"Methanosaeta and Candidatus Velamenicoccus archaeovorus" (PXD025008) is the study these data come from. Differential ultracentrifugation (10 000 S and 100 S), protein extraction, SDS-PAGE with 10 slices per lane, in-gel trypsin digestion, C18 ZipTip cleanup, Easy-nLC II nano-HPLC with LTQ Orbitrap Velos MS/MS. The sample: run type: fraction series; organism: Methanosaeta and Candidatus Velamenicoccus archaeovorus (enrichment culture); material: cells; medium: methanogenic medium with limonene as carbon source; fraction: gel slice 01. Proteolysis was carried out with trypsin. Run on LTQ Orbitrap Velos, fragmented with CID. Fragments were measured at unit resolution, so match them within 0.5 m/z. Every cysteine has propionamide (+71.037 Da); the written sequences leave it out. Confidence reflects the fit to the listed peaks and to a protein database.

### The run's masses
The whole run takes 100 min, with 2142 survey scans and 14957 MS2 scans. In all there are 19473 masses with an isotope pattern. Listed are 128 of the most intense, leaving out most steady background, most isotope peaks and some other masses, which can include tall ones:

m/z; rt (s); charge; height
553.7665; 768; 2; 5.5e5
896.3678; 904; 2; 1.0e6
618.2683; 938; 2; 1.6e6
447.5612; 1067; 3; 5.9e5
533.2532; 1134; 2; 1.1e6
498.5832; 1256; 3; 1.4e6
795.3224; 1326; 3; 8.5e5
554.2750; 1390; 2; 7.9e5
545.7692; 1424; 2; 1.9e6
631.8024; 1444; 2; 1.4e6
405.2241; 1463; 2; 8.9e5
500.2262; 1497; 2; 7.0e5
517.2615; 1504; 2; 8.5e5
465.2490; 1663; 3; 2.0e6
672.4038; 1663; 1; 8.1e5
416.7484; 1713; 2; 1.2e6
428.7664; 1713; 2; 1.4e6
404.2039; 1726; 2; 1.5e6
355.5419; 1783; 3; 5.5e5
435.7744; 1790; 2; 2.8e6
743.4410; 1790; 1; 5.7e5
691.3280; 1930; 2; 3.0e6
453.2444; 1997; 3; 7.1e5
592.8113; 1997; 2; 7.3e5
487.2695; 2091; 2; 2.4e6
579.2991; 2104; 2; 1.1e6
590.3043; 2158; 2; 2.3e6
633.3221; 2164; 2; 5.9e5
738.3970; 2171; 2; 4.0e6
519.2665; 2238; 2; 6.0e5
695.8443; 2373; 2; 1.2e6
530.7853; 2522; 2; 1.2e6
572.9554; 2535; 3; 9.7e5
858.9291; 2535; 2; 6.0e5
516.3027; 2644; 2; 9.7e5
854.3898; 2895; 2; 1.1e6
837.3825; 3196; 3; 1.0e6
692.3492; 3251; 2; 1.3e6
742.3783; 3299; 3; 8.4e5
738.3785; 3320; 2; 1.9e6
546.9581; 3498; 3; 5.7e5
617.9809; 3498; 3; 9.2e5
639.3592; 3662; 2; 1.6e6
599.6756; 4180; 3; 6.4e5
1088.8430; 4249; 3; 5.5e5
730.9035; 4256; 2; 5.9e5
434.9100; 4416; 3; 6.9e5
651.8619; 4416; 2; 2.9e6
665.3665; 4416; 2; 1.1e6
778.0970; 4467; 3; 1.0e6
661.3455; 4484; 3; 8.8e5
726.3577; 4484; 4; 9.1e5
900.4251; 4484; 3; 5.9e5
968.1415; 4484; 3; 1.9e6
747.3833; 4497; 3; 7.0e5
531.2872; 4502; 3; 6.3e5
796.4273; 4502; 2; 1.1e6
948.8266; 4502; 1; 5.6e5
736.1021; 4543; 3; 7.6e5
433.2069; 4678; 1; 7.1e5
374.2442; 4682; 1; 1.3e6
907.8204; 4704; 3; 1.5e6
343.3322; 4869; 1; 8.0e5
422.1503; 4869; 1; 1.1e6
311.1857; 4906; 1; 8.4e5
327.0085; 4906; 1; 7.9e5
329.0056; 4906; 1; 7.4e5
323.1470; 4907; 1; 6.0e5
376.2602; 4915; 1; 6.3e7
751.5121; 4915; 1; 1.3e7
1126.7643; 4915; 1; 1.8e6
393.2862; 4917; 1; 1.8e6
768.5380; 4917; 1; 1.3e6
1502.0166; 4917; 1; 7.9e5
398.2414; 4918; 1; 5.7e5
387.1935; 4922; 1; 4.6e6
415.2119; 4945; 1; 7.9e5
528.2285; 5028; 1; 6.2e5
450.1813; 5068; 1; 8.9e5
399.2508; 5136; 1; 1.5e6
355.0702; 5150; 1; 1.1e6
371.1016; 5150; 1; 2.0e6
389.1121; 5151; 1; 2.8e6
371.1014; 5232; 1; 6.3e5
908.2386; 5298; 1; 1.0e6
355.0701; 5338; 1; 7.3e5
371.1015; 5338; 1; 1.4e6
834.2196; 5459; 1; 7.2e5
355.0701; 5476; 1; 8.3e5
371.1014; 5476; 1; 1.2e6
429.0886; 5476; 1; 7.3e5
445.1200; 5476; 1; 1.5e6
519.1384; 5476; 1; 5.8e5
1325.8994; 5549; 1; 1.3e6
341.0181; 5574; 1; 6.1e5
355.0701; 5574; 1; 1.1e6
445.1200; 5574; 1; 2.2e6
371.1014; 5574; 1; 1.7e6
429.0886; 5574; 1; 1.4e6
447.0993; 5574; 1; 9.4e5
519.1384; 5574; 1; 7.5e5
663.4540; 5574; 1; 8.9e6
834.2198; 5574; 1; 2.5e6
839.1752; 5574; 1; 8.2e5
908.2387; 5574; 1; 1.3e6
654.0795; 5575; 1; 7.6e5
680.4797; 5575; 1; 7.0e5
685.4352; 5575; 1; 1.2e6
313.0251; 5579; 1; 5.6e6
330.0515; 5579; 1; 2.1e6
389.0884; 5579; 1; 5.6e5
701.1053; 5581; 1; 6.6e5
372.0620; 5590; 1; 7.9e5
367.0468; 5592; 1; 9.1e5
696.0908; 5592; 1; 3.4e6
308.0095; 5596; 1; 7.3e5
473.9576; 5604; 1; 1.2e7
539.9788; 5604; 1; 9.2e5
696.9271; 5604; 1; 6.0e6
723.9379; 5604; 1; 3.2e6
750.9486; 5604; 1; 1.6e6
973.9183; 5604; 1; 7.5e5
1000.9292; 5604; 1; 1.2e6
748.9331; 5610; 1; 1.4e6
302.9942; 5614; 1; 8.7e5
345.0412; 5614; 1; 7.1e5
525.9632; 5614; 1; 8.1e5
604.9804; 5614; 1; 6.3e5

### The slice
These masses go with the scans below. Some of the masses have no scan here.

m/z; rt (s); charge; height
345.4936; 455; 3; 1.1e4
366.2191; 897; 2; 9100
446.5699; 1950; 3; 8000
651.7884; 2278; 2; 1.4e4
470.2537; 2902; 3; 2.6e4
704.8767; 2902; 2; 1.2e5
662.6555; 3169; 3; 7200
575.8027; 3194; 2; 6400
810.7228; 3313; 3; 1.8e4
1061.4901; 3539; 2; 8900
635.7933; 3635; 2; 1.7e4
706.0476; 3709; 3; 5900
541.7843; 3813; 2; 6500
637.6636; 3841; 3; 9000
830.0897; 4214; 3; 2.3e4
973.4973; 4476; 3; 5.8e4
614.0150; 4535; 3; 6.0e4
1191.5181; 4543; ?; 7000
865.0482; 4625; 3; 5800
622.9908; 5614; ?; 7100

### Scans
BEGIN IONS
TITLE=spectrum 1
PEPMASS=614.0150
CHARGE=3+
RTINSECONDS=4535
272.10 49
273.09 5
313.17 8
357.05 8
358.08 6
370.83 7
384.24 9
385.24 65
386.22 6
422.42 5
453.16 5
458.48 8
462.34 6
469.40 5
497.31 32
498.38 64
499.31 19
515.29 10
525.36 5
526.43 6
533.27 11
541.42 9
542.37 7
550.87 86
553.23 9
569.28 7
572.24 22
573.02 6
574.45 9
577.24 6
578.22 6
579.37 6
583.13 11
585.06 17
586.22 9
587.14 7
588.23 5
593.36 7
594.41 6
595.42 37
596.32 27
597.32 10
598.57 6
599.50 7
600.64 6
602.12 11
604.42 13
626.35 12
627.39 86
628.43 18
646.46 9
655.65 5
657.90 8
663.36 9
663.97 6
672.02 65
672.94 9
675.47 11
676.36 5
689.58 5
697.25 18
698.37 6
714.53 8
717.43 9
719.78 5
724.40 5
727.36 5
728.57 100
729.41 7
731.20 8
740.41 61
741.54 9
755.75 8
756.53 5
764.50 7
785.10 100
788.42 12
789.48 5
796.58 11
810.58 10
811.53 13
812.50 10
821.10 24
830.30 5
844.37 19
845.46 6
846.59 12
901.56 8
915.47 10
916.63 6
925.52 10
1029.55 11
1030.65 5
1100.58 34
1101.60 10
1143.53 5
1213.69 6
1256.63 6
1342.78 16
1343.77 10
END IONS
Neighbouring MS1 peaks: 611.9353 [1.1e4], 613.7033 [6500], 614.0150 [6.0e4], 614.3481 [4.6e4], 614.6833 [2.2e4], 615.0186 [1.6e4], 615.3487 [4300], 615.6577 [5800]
Interpreted peaks: y2+ = 272.10, b3+ = 313.17, y6++ = 370.83, b4+ = 384.24, y3+ = 385.24, y3+ isotope = 386.22, b5+ = 497.31, y4+ = 498.38, y4+ isotope = 499.31, b10++ = 515.29, b11++ = 550.87, y10++ = 572.24, b6+ = 626.35, y5+ = 627.39, y5+ isotope = 628.43, b13++ = 672.02, b7+ = 697.25, b7+ isotope = 698.37, b14++ = 728.57, y6+ = 740.41, y6+ isotope = 741.54, y14++ = 764.50, b15++ = 785.10, y7+ = 811.53, y15++ = 821.10, b8+ = 844.37, b8+ isotope = 845.46, b9+ = 915.47, b9+ isotope = 916.63, y8+ = 925.52, b10+ = 1029.55, b10+ isotope = 1030.65, b11+ = 1100.58, b11+ isotope = 1101.60, b12+ = 1213.69, b13+ = 1342.78
Candidates:
#1 AQLAIEAFANALEIIPR [99%]

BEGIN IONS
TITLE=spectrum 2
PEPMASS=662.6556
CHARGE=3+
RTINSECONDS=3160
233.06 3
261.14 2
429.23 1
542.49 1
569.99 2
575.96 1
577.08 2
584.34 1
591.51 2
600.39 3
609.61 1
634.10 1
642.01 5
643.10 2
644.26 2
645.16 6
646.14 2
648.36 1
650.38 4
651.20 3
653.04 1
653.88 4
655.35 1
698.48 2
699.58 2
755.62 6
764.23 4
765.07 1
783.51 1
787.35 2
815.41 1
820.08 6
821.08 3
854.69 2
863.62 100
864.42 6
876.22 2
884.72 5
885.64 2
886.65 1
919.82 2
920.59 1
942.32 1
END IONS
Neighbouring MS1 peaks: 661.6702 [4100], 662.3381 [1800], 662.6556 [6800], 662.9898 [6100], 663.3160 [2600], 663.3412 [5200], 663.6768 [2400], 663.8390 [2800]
Interpreted peaks: a2+ = 233.06, b2+ = 261.14, y14++ = 863.62
Candidates:
#1 FISENLTSYINEDERR [90%]

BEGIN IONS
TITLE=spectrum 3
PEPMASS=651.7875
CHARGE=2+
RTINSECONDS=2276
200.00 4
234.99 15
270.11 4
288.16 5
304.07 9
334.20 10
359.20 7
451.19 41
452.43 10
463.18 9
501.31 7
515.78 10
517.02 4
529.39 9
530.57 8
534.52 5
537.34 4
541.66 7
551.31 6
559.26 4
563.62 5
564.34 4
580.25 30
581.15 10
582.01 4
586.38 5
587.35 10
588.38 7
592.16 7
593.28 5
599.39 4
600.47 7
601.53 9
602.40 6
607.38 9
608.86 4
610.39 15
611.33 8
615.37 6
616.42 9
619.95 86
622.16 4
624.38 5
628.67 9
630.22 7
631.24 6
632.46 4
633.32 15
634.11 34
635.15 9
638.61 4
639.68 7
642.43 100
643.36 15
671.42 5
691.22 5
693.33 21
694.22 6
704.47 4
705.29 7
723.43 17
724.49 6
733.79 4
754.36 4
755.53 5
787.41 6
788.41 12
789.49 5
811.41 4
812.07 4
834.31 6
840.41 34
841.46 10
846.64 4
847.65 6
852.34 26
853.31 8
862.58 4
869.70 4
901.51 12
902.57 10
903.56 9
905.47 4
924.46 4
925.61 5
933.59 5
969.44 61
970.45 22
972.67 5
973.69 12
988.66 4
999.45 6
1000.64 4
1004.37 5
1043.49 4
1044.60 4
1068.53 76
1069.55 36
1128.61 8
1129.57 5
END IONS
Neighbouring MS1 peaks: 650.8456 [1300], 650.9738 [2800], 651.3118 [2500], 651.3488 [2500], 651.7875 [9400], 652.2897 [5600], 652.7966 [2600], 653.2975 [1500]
Interpreted peaks: b2+ = 234.99, y2+ = 304.07, b3+ = 334.20, y3+ = 451.19, b4+ = 463.18, y4+ = 580.25, y4+ isotope = 581.15, b5-H2O+ = 592.16, p-H2O++ = 642.43, y5+ = 693.33, y5+ isotope = 694.22, b6-H2O+ = 705.29, b6+ = 723.43, b6+ isotope = 724.49, b7-H2O+ = 834.31, y6+ = 840.41, y6+ isotope = 841.46, b7+ = 852.34, b7+ isotope = 853.31, y7+ = 969.44, y7+ isotope = 970.45, b8+ = 999.45, b8+ isotope = 1000.64, y8+ = 1068.53, y8+ isotope = 1069.55, b9+ = 1128.61, b9+ isotope = 1129.57
Candidates:
#1 SM(ox)VEM(ox)LEFER [99%]

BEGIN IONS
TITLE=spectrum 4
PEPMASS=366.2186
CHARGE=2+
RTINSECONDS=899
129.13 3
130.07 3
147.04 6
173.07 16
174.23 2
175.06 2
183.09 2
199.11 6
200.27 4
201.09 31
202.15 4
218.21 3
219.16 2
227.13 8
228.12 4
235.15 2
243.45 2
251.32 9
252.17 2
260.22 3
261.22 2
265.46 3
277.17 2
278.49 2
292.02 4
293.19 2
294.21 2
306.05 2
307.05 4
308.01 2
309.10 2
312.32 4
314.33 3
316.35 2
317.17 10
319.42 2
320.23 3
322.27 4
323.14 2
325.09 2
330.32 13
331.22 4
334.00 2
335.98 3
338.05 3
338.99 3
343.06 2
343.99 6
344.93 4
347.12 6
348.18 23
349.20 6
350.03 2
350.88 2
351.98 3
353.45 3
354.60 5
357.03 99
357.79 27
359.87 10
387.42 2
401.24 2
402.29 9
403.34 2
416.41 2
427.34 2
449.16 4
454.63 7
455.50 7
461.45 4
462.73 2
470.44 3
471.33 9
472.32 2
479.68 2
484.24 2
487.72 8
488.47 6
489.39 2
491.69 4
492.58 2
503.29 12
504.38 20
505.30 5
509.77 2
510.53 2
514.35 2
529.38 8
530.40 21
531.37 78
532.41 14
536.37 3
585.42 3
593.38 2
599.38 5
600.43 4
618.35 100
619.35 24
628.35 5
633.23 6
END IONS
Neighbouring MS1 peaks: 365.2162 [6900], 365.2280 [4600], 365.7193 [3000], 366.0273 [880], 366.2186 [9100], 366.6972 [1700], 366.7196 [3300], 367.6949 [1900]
Interpreted peaks: y1-H2O+ = 129.13, y1+ = 147.04, a2+ = 173.07, b2+ = 201.09, y2+ = 218.21, b3+ = 330.32, p-H2O++ = 357.03, b4+ = 401.24, y4+ = 402.29, y4+ isotope = 403.34, y5+ = 531.37, y5+ isotope = 532.41, b6+ = 585.42, y6+ = 618.35, y6+ isotope = 619.35
Candidates:
#1 ISEALAK [95%]

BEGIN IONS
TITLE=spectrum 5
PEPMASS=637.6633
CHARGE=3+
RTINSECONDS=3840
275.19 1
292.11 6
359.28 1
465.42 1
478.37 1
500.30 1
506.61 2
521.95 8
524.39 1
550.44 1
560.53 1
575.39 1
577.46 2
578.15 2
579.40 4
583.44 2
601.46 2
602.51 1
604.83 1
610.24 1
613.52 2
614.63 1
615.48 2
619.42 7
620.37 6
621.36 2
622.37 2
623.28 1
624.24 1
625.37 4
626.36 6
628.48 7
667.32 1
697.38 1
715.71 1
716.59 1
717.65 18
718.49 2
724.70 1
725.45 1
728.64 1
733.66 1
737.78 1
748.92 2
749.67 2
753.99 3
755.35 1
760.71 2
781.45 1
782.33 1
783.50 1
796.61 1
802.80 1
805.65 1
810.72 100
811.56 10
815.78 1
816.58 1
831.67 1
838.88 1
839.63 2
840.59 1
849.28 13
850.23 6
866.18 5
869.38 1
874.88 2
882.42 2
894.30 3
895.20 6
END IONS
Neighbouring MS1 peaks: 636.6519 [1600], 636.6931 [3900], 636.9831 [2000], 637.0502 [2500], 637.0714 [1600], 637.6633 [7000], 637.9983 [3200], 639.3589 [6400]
Interpreted peaks: b2+ = 292.11, y9++ = 521.95, y10++ = 579.40, y12++ = 717.65, y13++ = 810.72
Candidates:
#1 YQWYIDLGINKDNLR [99%]

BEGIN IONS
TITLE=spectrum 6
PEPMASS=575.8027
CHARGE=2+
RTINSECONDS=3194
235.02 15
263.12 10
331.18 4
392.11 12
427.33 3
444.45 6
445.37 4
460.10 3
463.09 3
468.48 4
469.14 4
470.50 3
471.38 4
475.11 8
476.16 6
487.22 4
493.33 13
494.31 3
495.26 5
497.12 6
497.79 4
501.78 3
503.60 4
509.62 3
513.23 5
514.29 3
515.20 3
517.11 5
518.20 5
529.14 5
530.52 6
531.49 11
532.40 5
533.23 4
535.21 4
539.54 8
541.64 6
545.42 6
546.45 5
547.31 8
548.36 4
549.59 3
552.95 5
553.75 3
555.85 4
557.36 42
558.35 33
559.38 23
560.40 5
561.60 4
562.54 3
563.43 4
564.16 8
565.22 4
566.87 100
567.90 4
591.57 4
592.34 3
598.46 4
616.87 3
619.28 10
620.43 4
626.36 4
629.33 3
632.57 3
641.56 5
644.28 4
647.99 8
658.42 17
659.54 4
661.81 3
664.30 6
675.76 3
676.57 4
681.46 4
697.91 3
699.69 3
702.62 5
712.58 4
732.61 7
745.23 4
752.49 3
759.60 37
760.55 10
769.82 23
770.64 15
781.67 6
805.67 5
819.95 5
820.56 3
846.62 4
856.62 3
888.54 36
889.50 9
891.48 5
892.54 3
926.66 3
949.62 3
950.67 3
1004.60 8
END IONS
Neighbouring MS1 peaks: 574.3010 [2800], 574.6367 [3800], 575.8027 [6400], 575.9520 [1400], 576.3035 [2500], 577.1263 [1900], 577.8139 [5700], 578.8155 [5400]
Interpreted peaks: a2+ = 235.02, b2+ = 263.12, y3+ = 331.18, b3+ = 392.11, y4-NH3+ = 427.33, b4-H2O+ = 475.11, b4+ = 493.33, b4+ isotope = 494.31, y5+ = 559.38, y5+ isotope = 560.40, p-H2O++ = 566.87, y6+ = 658.42, y6+ isotope = 659.54, y7+ = 759.60, y7+ isotope = 760.55, y8+ = 888.54, y8+ isotope = 889.50, b8+ = 891.48, b8+ isotope = 892.54, b9+ = 1004.60
Candidates:
#1 DFETVDIAIK [99%]

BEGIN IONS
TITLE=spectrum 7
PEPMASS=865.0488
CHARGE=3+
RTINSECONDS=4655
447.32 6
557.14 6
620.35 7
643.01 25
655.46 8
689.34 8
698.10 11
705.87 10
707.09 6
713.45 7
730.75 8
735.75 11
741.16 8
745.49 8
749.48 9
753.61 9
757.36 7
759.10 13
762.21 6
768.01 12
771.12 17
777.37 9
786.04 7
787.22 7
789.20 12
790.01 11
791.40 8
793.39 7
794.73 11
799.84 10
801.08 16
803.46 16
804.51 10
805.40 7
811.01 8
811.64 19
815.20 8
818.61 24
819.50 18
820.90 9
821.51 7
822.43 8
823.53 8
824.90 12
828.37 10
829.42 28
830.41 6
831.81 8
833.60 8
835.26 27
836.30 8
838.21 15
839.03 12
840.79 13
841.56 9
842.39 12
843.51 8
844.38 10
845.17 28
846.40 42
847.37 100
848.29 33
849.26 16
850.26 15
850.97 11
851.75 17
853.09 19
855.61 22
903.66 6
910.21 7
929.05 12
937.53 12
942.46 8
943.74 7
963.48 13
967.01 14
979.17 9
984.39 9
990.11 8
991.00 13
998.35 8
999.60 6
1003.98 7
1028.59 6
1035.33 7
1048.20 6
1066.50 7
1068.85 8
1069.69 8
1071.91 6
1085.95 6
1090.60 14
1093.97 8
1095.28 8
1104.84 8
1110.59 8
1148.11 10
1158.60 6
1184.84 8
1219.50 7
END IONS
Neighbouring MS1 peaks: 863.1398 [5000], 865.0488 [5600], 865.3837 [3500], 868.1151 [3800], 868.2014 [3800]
Interpreted peaks: none made
Candidates: no reliable match

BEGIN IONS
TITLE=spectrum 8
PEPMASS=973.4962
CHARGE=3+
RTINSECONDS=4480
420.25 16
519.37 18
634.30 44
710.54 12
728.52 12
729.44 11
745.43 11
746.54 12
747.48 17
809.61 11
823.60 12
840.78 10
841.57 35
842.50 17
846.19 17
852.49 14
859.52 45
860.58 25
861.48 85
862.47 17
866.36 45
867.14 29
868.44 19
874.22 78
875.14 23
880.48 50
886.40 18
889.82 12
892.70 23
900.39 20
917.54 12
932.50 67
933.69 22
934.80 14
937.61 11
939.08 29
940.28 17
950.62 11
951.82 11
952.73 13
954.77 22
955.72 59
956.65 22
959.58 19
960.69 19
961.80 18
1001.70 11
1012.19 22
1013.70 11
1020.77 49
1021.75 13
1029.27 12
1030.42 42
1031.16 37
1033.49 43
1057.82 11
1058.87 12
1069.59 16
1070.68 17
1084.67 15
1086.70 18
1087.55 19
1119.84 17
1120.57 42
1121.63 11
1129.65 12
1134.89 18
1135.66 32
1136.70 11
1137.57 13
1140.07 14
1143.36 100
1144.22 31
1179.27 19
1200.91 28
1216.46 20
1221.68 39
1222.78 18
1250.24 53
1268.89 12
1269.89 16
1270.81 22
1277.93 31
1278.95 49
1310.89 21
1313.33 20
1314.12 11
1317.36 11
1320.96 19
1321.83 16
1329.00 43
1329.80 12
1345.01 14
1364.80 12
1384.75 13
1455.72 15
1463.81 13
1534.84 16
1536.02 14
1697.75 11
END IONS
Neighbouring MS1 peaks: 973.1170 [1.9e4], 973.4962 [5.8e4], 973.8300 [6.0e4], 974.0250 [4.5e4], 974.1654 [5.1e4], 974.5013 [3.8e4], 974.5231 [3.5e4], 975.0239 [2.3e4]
Interpreted peaks: y4+ = 420.25, y5+ = 519.37, y6+ = 634.30, y14++ or b7-H2O+ = 728.52, b7+ = 746.54, y7+ = 747.48, b8+ = 859.52, b8+ isotope = 860.58, y8+ = 861.48, y8+ isotope = 862.47, y17++ = 892.70, y9+ = 932.50, y9+ isotope = 933.69, b19-H2O++ = 1020.77, y19++ = 1030.42, y10+ = 1033.49, b20++ = 1086.70, y11+ = 1120.57, y11+ isotope = 1121.63, b10+ = 1135.66, b10+ isotope = 1136.70, y21++ = 1137.57, b21++ = 1143.36, b22++ = 1200.91, y12+ = 1221.68, y12+ isotope = 1222.78, b23++ = 1250.24, b24++ = 1278.95, b25-H2O++ = 1313.33, y25++ = 1329.00, b12+ = 1364.80, y13+ = 1384.75, y14+ = 1455.72, b13+ = 1463.81, b14+ = 1534.84, b14+ isotope = 1536.02
Candidates:
#1 VYPATLTILYNDVAYTSTANIDVGSEK [99%]

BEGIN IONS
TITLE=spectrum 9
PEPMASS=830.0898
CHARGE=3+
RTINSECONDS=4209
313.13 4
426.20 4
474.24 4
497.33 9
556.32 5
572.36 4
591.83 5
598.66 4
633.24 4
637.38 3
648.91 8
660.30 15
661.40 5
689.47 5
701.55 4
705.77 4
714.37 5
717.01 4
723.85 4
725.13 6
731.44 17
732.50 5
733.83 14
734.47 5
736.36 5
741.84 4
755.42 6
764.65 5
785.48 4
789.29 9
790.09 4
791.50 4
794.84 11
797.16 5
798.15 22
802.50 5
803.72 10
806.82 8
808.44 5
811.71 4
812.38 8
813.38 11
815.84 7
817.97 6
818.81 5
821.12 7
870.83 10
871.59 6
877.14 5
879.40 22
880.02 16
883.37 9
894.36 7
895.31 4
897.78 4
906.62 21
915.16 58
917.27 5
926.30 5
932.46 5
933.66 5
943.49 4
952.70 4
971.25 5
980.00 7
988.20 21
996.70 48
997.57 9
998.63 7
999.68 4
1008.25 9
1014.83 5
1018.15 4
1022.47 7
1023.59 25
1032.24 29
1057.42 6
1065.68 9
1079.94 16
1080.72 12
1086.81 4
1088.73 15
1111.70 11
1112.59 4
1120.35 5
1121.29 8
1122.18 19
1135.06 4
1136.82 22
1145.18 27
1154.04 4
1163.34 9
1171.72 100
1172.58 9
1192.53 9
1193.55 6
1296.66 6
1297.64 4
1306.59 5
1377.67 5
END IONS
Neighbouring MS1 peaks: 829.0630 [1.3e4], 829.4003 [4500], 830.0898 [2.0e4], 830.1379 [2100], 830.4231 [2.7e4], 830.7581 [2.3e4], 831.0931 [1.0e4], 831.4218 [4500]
Interpreted peaks: b3+ = 313.13, b4+ = 426.20, y4+ = 474.24, b5+ = 497.33, y5+ = 637.38, y11++ = 648.91, b6+ = 660.30, b6+ isotope = 661.40, b7+ = 731.44, b7+ isotope = 732.50, y13++ = 733.83, y6+ = 736.36, y14++ = 798.15, b15++ = 803.72, y15++ = 879.40, y7+ = 883.37, y16++ = 915.16, y17++ = 996.70, b18++ = 1008.25, b9+ = 1022.47, y18++ = 1032.24, b19++ = 1065.68, y19++ = 1088.73, y9+ = 1111.70, y9+ isotope = 1112.59, b20++ = 1122.18, y20++ = 1145.18, b21++ = 1171.72, b11+ = 1192.53, b11+ isotope = 1193.55, y11+ = 1296.66, y11+ isotope = 1297.64, b13+ = 1377.67
Candidates:
#1 AQLLAYAYQGLNANNM(ox)VYDLVK [99%]

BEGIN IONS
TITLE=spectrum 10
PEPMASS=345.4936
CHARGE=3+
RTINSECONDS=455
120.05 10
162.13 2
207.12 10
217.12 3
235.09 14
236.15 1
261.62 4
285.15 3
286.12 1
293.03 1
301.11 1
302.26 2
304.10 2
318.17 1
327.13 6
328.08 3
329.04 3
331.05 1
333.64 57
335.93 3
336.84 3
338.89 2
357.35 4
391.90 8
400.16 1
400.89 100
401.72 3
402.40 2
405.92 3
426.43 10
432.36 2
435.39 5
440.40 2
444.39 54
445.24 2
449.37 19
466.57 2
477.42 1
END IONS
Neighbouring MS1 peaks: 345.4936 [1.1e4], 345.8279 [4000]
Interpreted peaks: imm(F) = 120.05, a2+ = 207.12, b2+ = 235.09, y5++ = 285.15, y7++ = 357.35, y8-H2O++ = 391.90, y8++ = 400.89, y9++ = 444.39
Candidates:
#1 FSSGSHAEGR [99%]

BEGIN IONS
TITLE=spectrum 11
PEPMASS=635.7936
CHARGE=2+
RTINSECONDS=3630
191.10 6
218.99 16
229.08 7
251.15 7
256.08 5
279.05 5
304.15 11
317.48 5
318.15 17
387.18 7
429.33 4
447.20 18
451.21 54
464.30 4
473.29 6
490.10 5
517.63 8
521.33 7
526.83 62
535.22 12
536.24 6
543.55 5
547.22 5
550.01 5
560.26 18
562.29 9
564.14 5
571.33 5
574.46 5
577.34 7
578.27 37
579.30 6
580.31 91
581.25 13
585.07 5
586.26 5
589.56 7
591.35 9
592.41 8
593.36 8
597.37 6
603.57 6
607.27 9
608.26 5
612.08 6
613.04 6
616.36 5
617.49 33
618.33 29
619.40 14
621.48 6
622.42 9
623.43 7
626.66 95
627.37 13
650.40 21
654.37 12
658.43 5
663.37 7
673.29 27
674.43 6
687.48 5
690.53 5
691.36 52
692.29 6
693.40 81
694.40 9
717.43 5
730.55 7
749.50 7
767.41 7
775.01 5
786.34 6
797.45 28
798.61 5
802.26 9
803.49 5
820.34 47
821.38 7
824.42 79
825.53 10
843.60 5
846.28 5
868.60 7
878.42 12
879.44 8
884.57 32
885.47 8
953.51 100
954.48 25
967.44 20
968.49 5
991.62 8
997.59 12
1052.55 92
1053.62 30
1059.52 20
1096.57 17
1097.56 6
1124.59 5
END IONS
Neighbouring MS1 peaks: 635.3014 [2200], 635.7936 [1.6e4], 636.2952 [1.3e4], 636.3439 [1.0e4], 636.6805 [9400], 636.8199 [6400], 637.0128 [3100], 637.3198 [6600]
Against scan 3, the neutral mass is about 31.99 Da lighter. Shared peaks include that scan's y2+, y3+, y4+ and y5+. Moved by the same mass: scan 3's b6+ to 691.36, b7+ to 820.34, b8+ to 967.44, b9+ to 1096.57.
Interpreted peaks: a2+ = 191.10, b2+ = 218.99, y2+ = 304.15, b3+ = 318.15, b4+ = 447.20, y3+ = 451.21, y8++ = 526.83, b5-H2O+ = 560.26, y4-H2O+ = 562.29, b5+ = 578.27, b5+ isotope = 579.30, y4+ = 580.31, y4+ isotope = 581.25, p-H2O++ = 626.66, a6+ = 663.37, b6-H2O+ = 673.29, b6-H2O+ isotope = 674.43, b6+ = 691.36, b6+ isotope = 692.29, y5+ = 693.40, y5+ isotope = 694.40, b7+ = 820.34, b7+ isotope = 821.38, y6+ = 824.42, y6+ isotope = 825.53, y7+ = 953.51, y7+ isotope = 954.48, b8+ = 967.44, b8+ isotope = 968.49, y8+ = 1052.55, y8+ isotope = 1053.62, b9+ = 1096.57, b9+ isotope = 1097.56
Candidates:
#1 SMVEMLEFER [99%]

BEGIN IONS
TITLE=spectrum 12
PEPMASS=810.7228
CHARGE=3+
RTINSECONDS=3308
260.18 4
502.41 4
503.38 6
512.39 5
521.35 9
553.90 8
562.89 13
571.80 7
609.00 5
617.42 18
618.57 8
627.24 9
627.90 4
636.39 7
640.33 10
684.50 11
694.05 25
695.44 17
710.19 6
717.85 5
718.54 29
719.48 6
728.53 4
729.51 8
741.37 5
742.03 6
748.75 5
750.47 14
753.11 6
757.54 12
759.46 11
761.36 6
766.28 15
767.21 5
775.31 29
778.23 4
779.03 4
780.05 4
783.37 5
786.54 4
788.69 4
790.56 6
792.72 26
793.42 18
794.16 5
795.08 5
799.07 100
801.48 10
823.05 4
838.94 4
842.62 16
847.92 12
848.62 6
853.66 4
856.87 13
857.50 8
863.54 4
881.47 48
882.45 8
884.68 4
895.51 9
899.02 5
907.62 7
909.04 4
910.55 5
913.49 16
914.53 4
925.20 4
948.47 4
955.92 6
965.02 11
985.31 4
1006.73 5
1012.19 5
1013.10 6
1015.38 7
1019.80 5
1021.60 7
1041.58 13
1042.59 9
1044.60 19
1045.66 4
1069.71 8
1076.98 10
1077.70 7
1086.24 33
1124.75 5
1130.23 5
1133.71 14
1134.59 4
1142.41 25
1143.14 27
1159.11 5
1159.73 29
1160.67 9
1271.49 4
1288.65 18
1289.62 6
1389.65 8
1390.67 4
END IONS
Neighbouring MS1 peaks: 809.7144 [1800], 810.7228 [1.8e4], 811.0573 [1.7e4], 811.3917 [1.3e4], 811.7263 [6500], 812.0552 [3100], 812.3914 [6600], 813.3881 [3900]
Interpreted peaks: y2+ = 260.18, y4+ = 502.41, b10++ = 521.35, b11-H2O++ = 562.89, b11++ = 571.80, y5+ = 617.42, y5+ isotope = 618.57, b13++ = 694.05, y11++ = 695.44, y6+ = 718.54, y6+ isotope = 719.48, b7+ = 729.51, y12-H2O++ = 750.47, y12++ = 759.46, b14++ = 775.31, y13++ = 795.08, b8+ or y14-H2O++ = 842.62, b15-H2O++ = 847.92, b15++ = 856.87, y7-H2O+ = 863.54, y7+ = 881.47, y7+ isotope = 882.45, b9-H2O+ = 895.51, b16++ = 907.62, y15++ = 909.04, b9+ = 913.49, b9+ isotope = 914.53, b17++ = 965.02, b18++ = 1021.60, b10+ = 1041.58, b10+ isotope = 1042.59, y8+ = 1044.60, y8+ isotope = 1045.66, b19++ = 1086.24, b20-H2O++ = 1133.71, y9+ = 1159.73, y9+ isotope = 1160.67, y10+ = 1288.65, y10+ isotope = 1289.62, y11+ = 1389.65, y11+ isotope = 1390.67
Candidates:
#1 ATTKPDDLAQTEDYYTDLELK [99%]

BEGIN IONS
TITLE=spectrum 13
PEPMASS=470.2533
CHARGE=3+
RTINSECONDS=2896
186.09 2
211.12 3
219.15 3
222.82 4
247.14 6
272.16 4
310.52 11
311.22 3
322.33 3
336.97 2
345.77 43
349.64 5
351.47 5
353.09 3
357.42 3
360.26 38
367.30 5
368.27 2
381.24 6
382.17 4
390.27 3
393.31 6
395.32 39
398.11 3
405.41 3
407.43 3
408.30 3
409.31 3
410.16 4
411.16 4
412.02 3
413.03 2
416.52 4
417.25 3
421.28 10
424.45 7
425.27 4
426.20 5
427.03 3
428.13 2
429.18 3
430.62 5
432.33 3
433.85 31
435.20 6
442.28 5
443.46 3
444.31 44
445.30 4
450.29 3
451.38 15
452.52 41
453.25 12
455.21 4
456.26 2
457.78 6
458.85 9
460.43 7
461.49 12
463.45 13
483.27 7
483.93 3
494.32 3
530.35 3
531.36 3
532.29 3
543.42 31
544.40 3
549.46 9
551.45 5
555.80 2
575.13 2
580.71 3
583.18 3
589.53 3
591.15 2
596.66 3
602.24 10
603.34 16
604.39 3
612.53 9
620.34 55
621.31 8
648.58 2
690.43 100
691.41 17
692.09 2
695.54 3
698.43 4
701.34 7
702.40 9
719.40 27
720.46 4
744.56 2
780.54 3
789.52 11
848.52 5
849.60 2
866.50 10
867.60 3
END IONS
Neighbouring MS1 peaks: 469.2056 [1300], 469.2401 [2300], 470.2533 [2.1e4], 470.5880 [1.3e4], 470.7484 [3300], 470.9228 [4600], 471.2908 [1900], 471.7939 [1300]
Interpreted peaks: b2+ = 186.09, b6++ = 310.52, y6++ = 345.77, b7++ = 360.26, y7++ = 395.32, b8++ = 433.85, y4+ = 444.31, y4+ isotope = 445.30, b4+ = 450.29, y5+ = 543.42, y5+ isotope = 544.40, b5+ = 549.46, y11-H2O++ or b6-NH3+ = 603.34, y11++ = 612.53, b6+ = 620.34, b6+ isotope = 621.31, y6+ = 690.43, y6+ isotope = 691.41, b7-NH3+ = 702.40, b7+ = 719.40, b7+ isotope = 720.46, y7+ = 789.52, b8+ = 866.50, b8+ isotope = 867.60
Candidates:
#1 NATYVAVFVPAEK [99%]

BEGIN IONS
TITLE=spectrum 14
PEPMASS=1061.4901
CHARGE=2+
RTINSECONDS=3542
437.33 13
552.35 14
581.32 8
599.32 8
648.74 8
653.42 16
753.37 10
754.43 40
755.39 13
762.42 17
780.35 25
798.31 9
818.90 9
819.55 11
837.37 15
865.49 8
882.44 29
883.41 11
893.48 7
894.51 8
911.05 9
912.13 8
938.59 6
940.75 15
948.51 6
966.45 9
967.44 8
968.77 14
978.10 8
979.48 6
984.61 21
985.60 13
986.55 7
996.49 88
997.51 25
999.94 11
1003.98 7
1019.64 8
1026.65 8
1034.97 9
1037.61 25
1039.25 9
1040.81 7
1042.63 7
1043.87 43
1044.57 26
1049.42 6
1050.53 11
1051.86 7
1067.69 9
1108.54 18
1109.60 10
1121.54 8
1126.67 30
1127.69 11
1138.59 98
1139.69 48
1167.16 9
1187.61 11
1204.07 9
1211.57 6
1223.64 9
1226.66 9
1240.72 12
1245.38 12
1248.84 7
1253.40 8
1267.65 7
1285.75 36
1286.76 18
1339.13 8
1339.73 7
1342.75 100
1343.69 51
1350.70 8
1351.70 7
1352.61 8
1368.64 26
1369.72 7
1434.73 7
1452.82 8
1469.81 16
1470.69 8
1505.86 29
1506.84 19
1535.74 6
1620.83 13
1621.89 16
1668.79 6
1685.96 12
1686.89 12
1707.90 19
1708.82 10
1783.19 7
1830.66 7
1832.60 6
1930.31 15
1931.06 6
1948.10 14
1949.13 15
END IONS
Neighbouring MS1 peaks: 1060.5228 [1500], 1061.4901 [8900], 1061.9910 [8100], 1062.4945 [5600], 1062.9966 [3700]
Interpreted peaks: none made
Candidates: not identified

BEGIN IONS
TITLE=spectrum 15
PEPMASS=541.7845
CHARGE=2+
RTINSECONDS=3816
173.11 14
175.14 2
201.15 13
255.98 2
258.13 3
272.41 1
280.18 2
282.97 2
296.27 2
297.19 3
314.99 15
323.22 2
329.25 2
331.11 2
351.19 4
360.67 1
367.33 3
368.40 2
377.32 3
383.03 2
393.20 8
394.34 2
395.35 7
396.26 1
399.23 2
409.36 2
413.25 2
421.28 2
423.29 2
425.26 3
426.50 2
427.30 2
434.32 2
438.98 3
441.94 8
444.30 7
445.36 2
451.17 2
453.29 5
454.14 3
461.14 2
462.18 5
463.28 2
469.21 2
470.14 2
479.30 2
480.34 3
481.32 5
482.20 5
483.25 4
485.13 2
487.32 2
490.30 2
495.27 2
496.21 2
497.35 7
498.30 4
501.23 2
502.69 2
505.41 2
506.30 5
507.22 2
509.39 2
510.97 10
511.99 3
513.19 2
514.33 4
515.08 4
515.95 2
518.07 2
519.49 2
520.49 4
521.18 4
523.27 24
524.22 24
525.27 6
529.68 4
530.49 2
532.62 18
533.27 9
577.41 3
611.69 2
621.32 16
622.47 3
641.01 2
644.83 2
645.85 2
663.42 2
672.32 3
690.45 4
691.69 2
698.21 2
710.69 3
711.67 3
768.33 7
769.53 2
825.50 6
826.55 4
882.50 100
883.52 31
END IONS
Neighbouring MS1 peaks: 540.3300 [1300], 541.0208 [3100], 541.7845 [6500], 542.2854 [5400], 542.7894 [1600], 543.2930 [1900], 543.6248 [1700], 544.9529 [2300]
Interpreted peaks: a2+ = 173.11, b2+ = 201.15, b3+ = 258.13, b4-H2O+ = 297.19, b4+ = 314.99, y3+ = 393.20, y3+ isotope = 394.34, b5-H2O+ = 444.30, b5-H2O+ isotope = 445.36, b5+ = 462.18, b5+ isotope = 463.28, y4+ = 506.30, y4+ isotope = 507.22, p-H2O++ = 532.62, y5+ = 621.32, y5+ isotope = 622.47, b7-H2O+ = 672.32, b7+ = 690.45, y6+ = 768.33, y7+ = 825.50, y8+ = 882.50, y8+ isotope = 883.52
Candidates:
#1 SIGGFDIFAR [99%]

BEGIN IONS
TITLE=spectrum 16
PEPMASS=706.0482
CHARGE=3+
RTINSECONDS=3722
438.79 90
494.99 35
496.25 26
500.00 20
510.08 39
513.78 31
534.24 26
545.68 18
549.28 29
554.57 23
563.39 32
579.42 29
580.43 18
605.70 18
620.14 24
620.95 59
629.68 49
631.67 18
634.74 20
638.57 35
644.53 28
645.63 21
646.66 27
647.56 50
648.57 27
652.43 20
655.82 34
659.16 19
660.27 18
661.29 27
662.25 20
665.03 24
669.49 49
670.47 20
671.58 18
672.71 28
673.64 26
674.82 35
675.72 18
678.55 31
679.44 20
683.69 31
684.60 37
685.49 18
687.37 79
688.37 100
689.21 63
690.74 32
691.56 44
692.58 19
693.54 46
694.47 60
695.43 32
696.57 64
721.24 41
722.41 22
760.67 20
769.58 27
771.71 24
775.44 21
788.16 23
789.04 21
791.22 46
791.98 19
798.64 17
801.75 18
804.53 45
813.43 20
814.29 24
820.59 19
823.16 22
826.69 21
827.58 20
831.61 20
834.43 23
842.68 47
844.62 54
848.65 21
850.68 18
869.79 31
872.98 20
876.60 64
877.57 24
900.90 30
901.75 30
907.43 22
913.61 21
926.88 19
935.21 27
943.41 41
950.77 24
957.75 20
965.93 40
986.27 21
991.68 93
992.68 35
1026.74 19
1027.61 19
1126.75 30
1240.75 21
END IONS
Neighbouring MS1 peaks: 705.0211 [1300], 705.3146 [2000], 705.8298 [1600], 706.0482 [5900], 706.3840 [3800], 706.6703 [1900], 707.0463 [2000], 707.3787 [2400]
Interpreted peaks: y9++ = 496.25, b9++ = 513.78, b10++ or y15+++ = 563.39, y5+ = 579.42, b11++ = 620.95, b6-H2O+ = 652.43, b12++ = 669.49, b14++ = 769.58, y14++ = 788.16, y15++ = 844.62, b16++ = 869.79, y8+ = 876.60, y8+ isotope = 877.57, y16++ = 900.90, b8+ = 913.61, b17++ = 943.41, y17++ = 950.77, y9+ = 991.68, y9+ isotope = 992.68, b11+ = 1240.75
Candidates:
#1 SEVLLKENIVDPSLEAFGR [99%]

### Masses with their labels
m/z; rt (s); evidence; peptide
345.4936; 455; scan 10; FSSGSHAEGR
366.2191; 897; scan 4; ISEALAK
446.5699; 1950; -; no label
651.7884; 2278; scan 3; SM(ox)VEM(ox)LEFER
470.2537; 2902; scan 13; NATYVAVFVPAEK
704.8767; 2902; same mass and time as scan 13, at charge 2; NATYVAVFVPAEK
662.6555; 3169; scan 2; FISENLTSYINEDERR
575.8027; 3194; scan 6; DFETVDIAIK
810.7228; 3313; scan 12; ATTKPDDLAQTEDYYTDLELK
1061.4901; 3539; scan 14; no label
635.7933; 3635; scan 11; SMVEMLEFER
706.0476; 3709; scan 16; SEVLLKENIVDPSLEAFGR
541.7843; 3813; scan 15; SIGGFDIFAR
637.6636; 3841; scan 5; YQWYIDLGINKDNLR
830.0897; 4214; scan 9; AQLLAYAYQGLNANNM(ox)VYDLVK
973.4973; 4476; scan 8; VYPATLTILYNDVAYTSTANIDVGSEK
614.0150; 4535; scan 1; AQLAIEAFANALEIIPR
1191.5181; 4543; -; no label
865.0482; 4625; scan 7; no label
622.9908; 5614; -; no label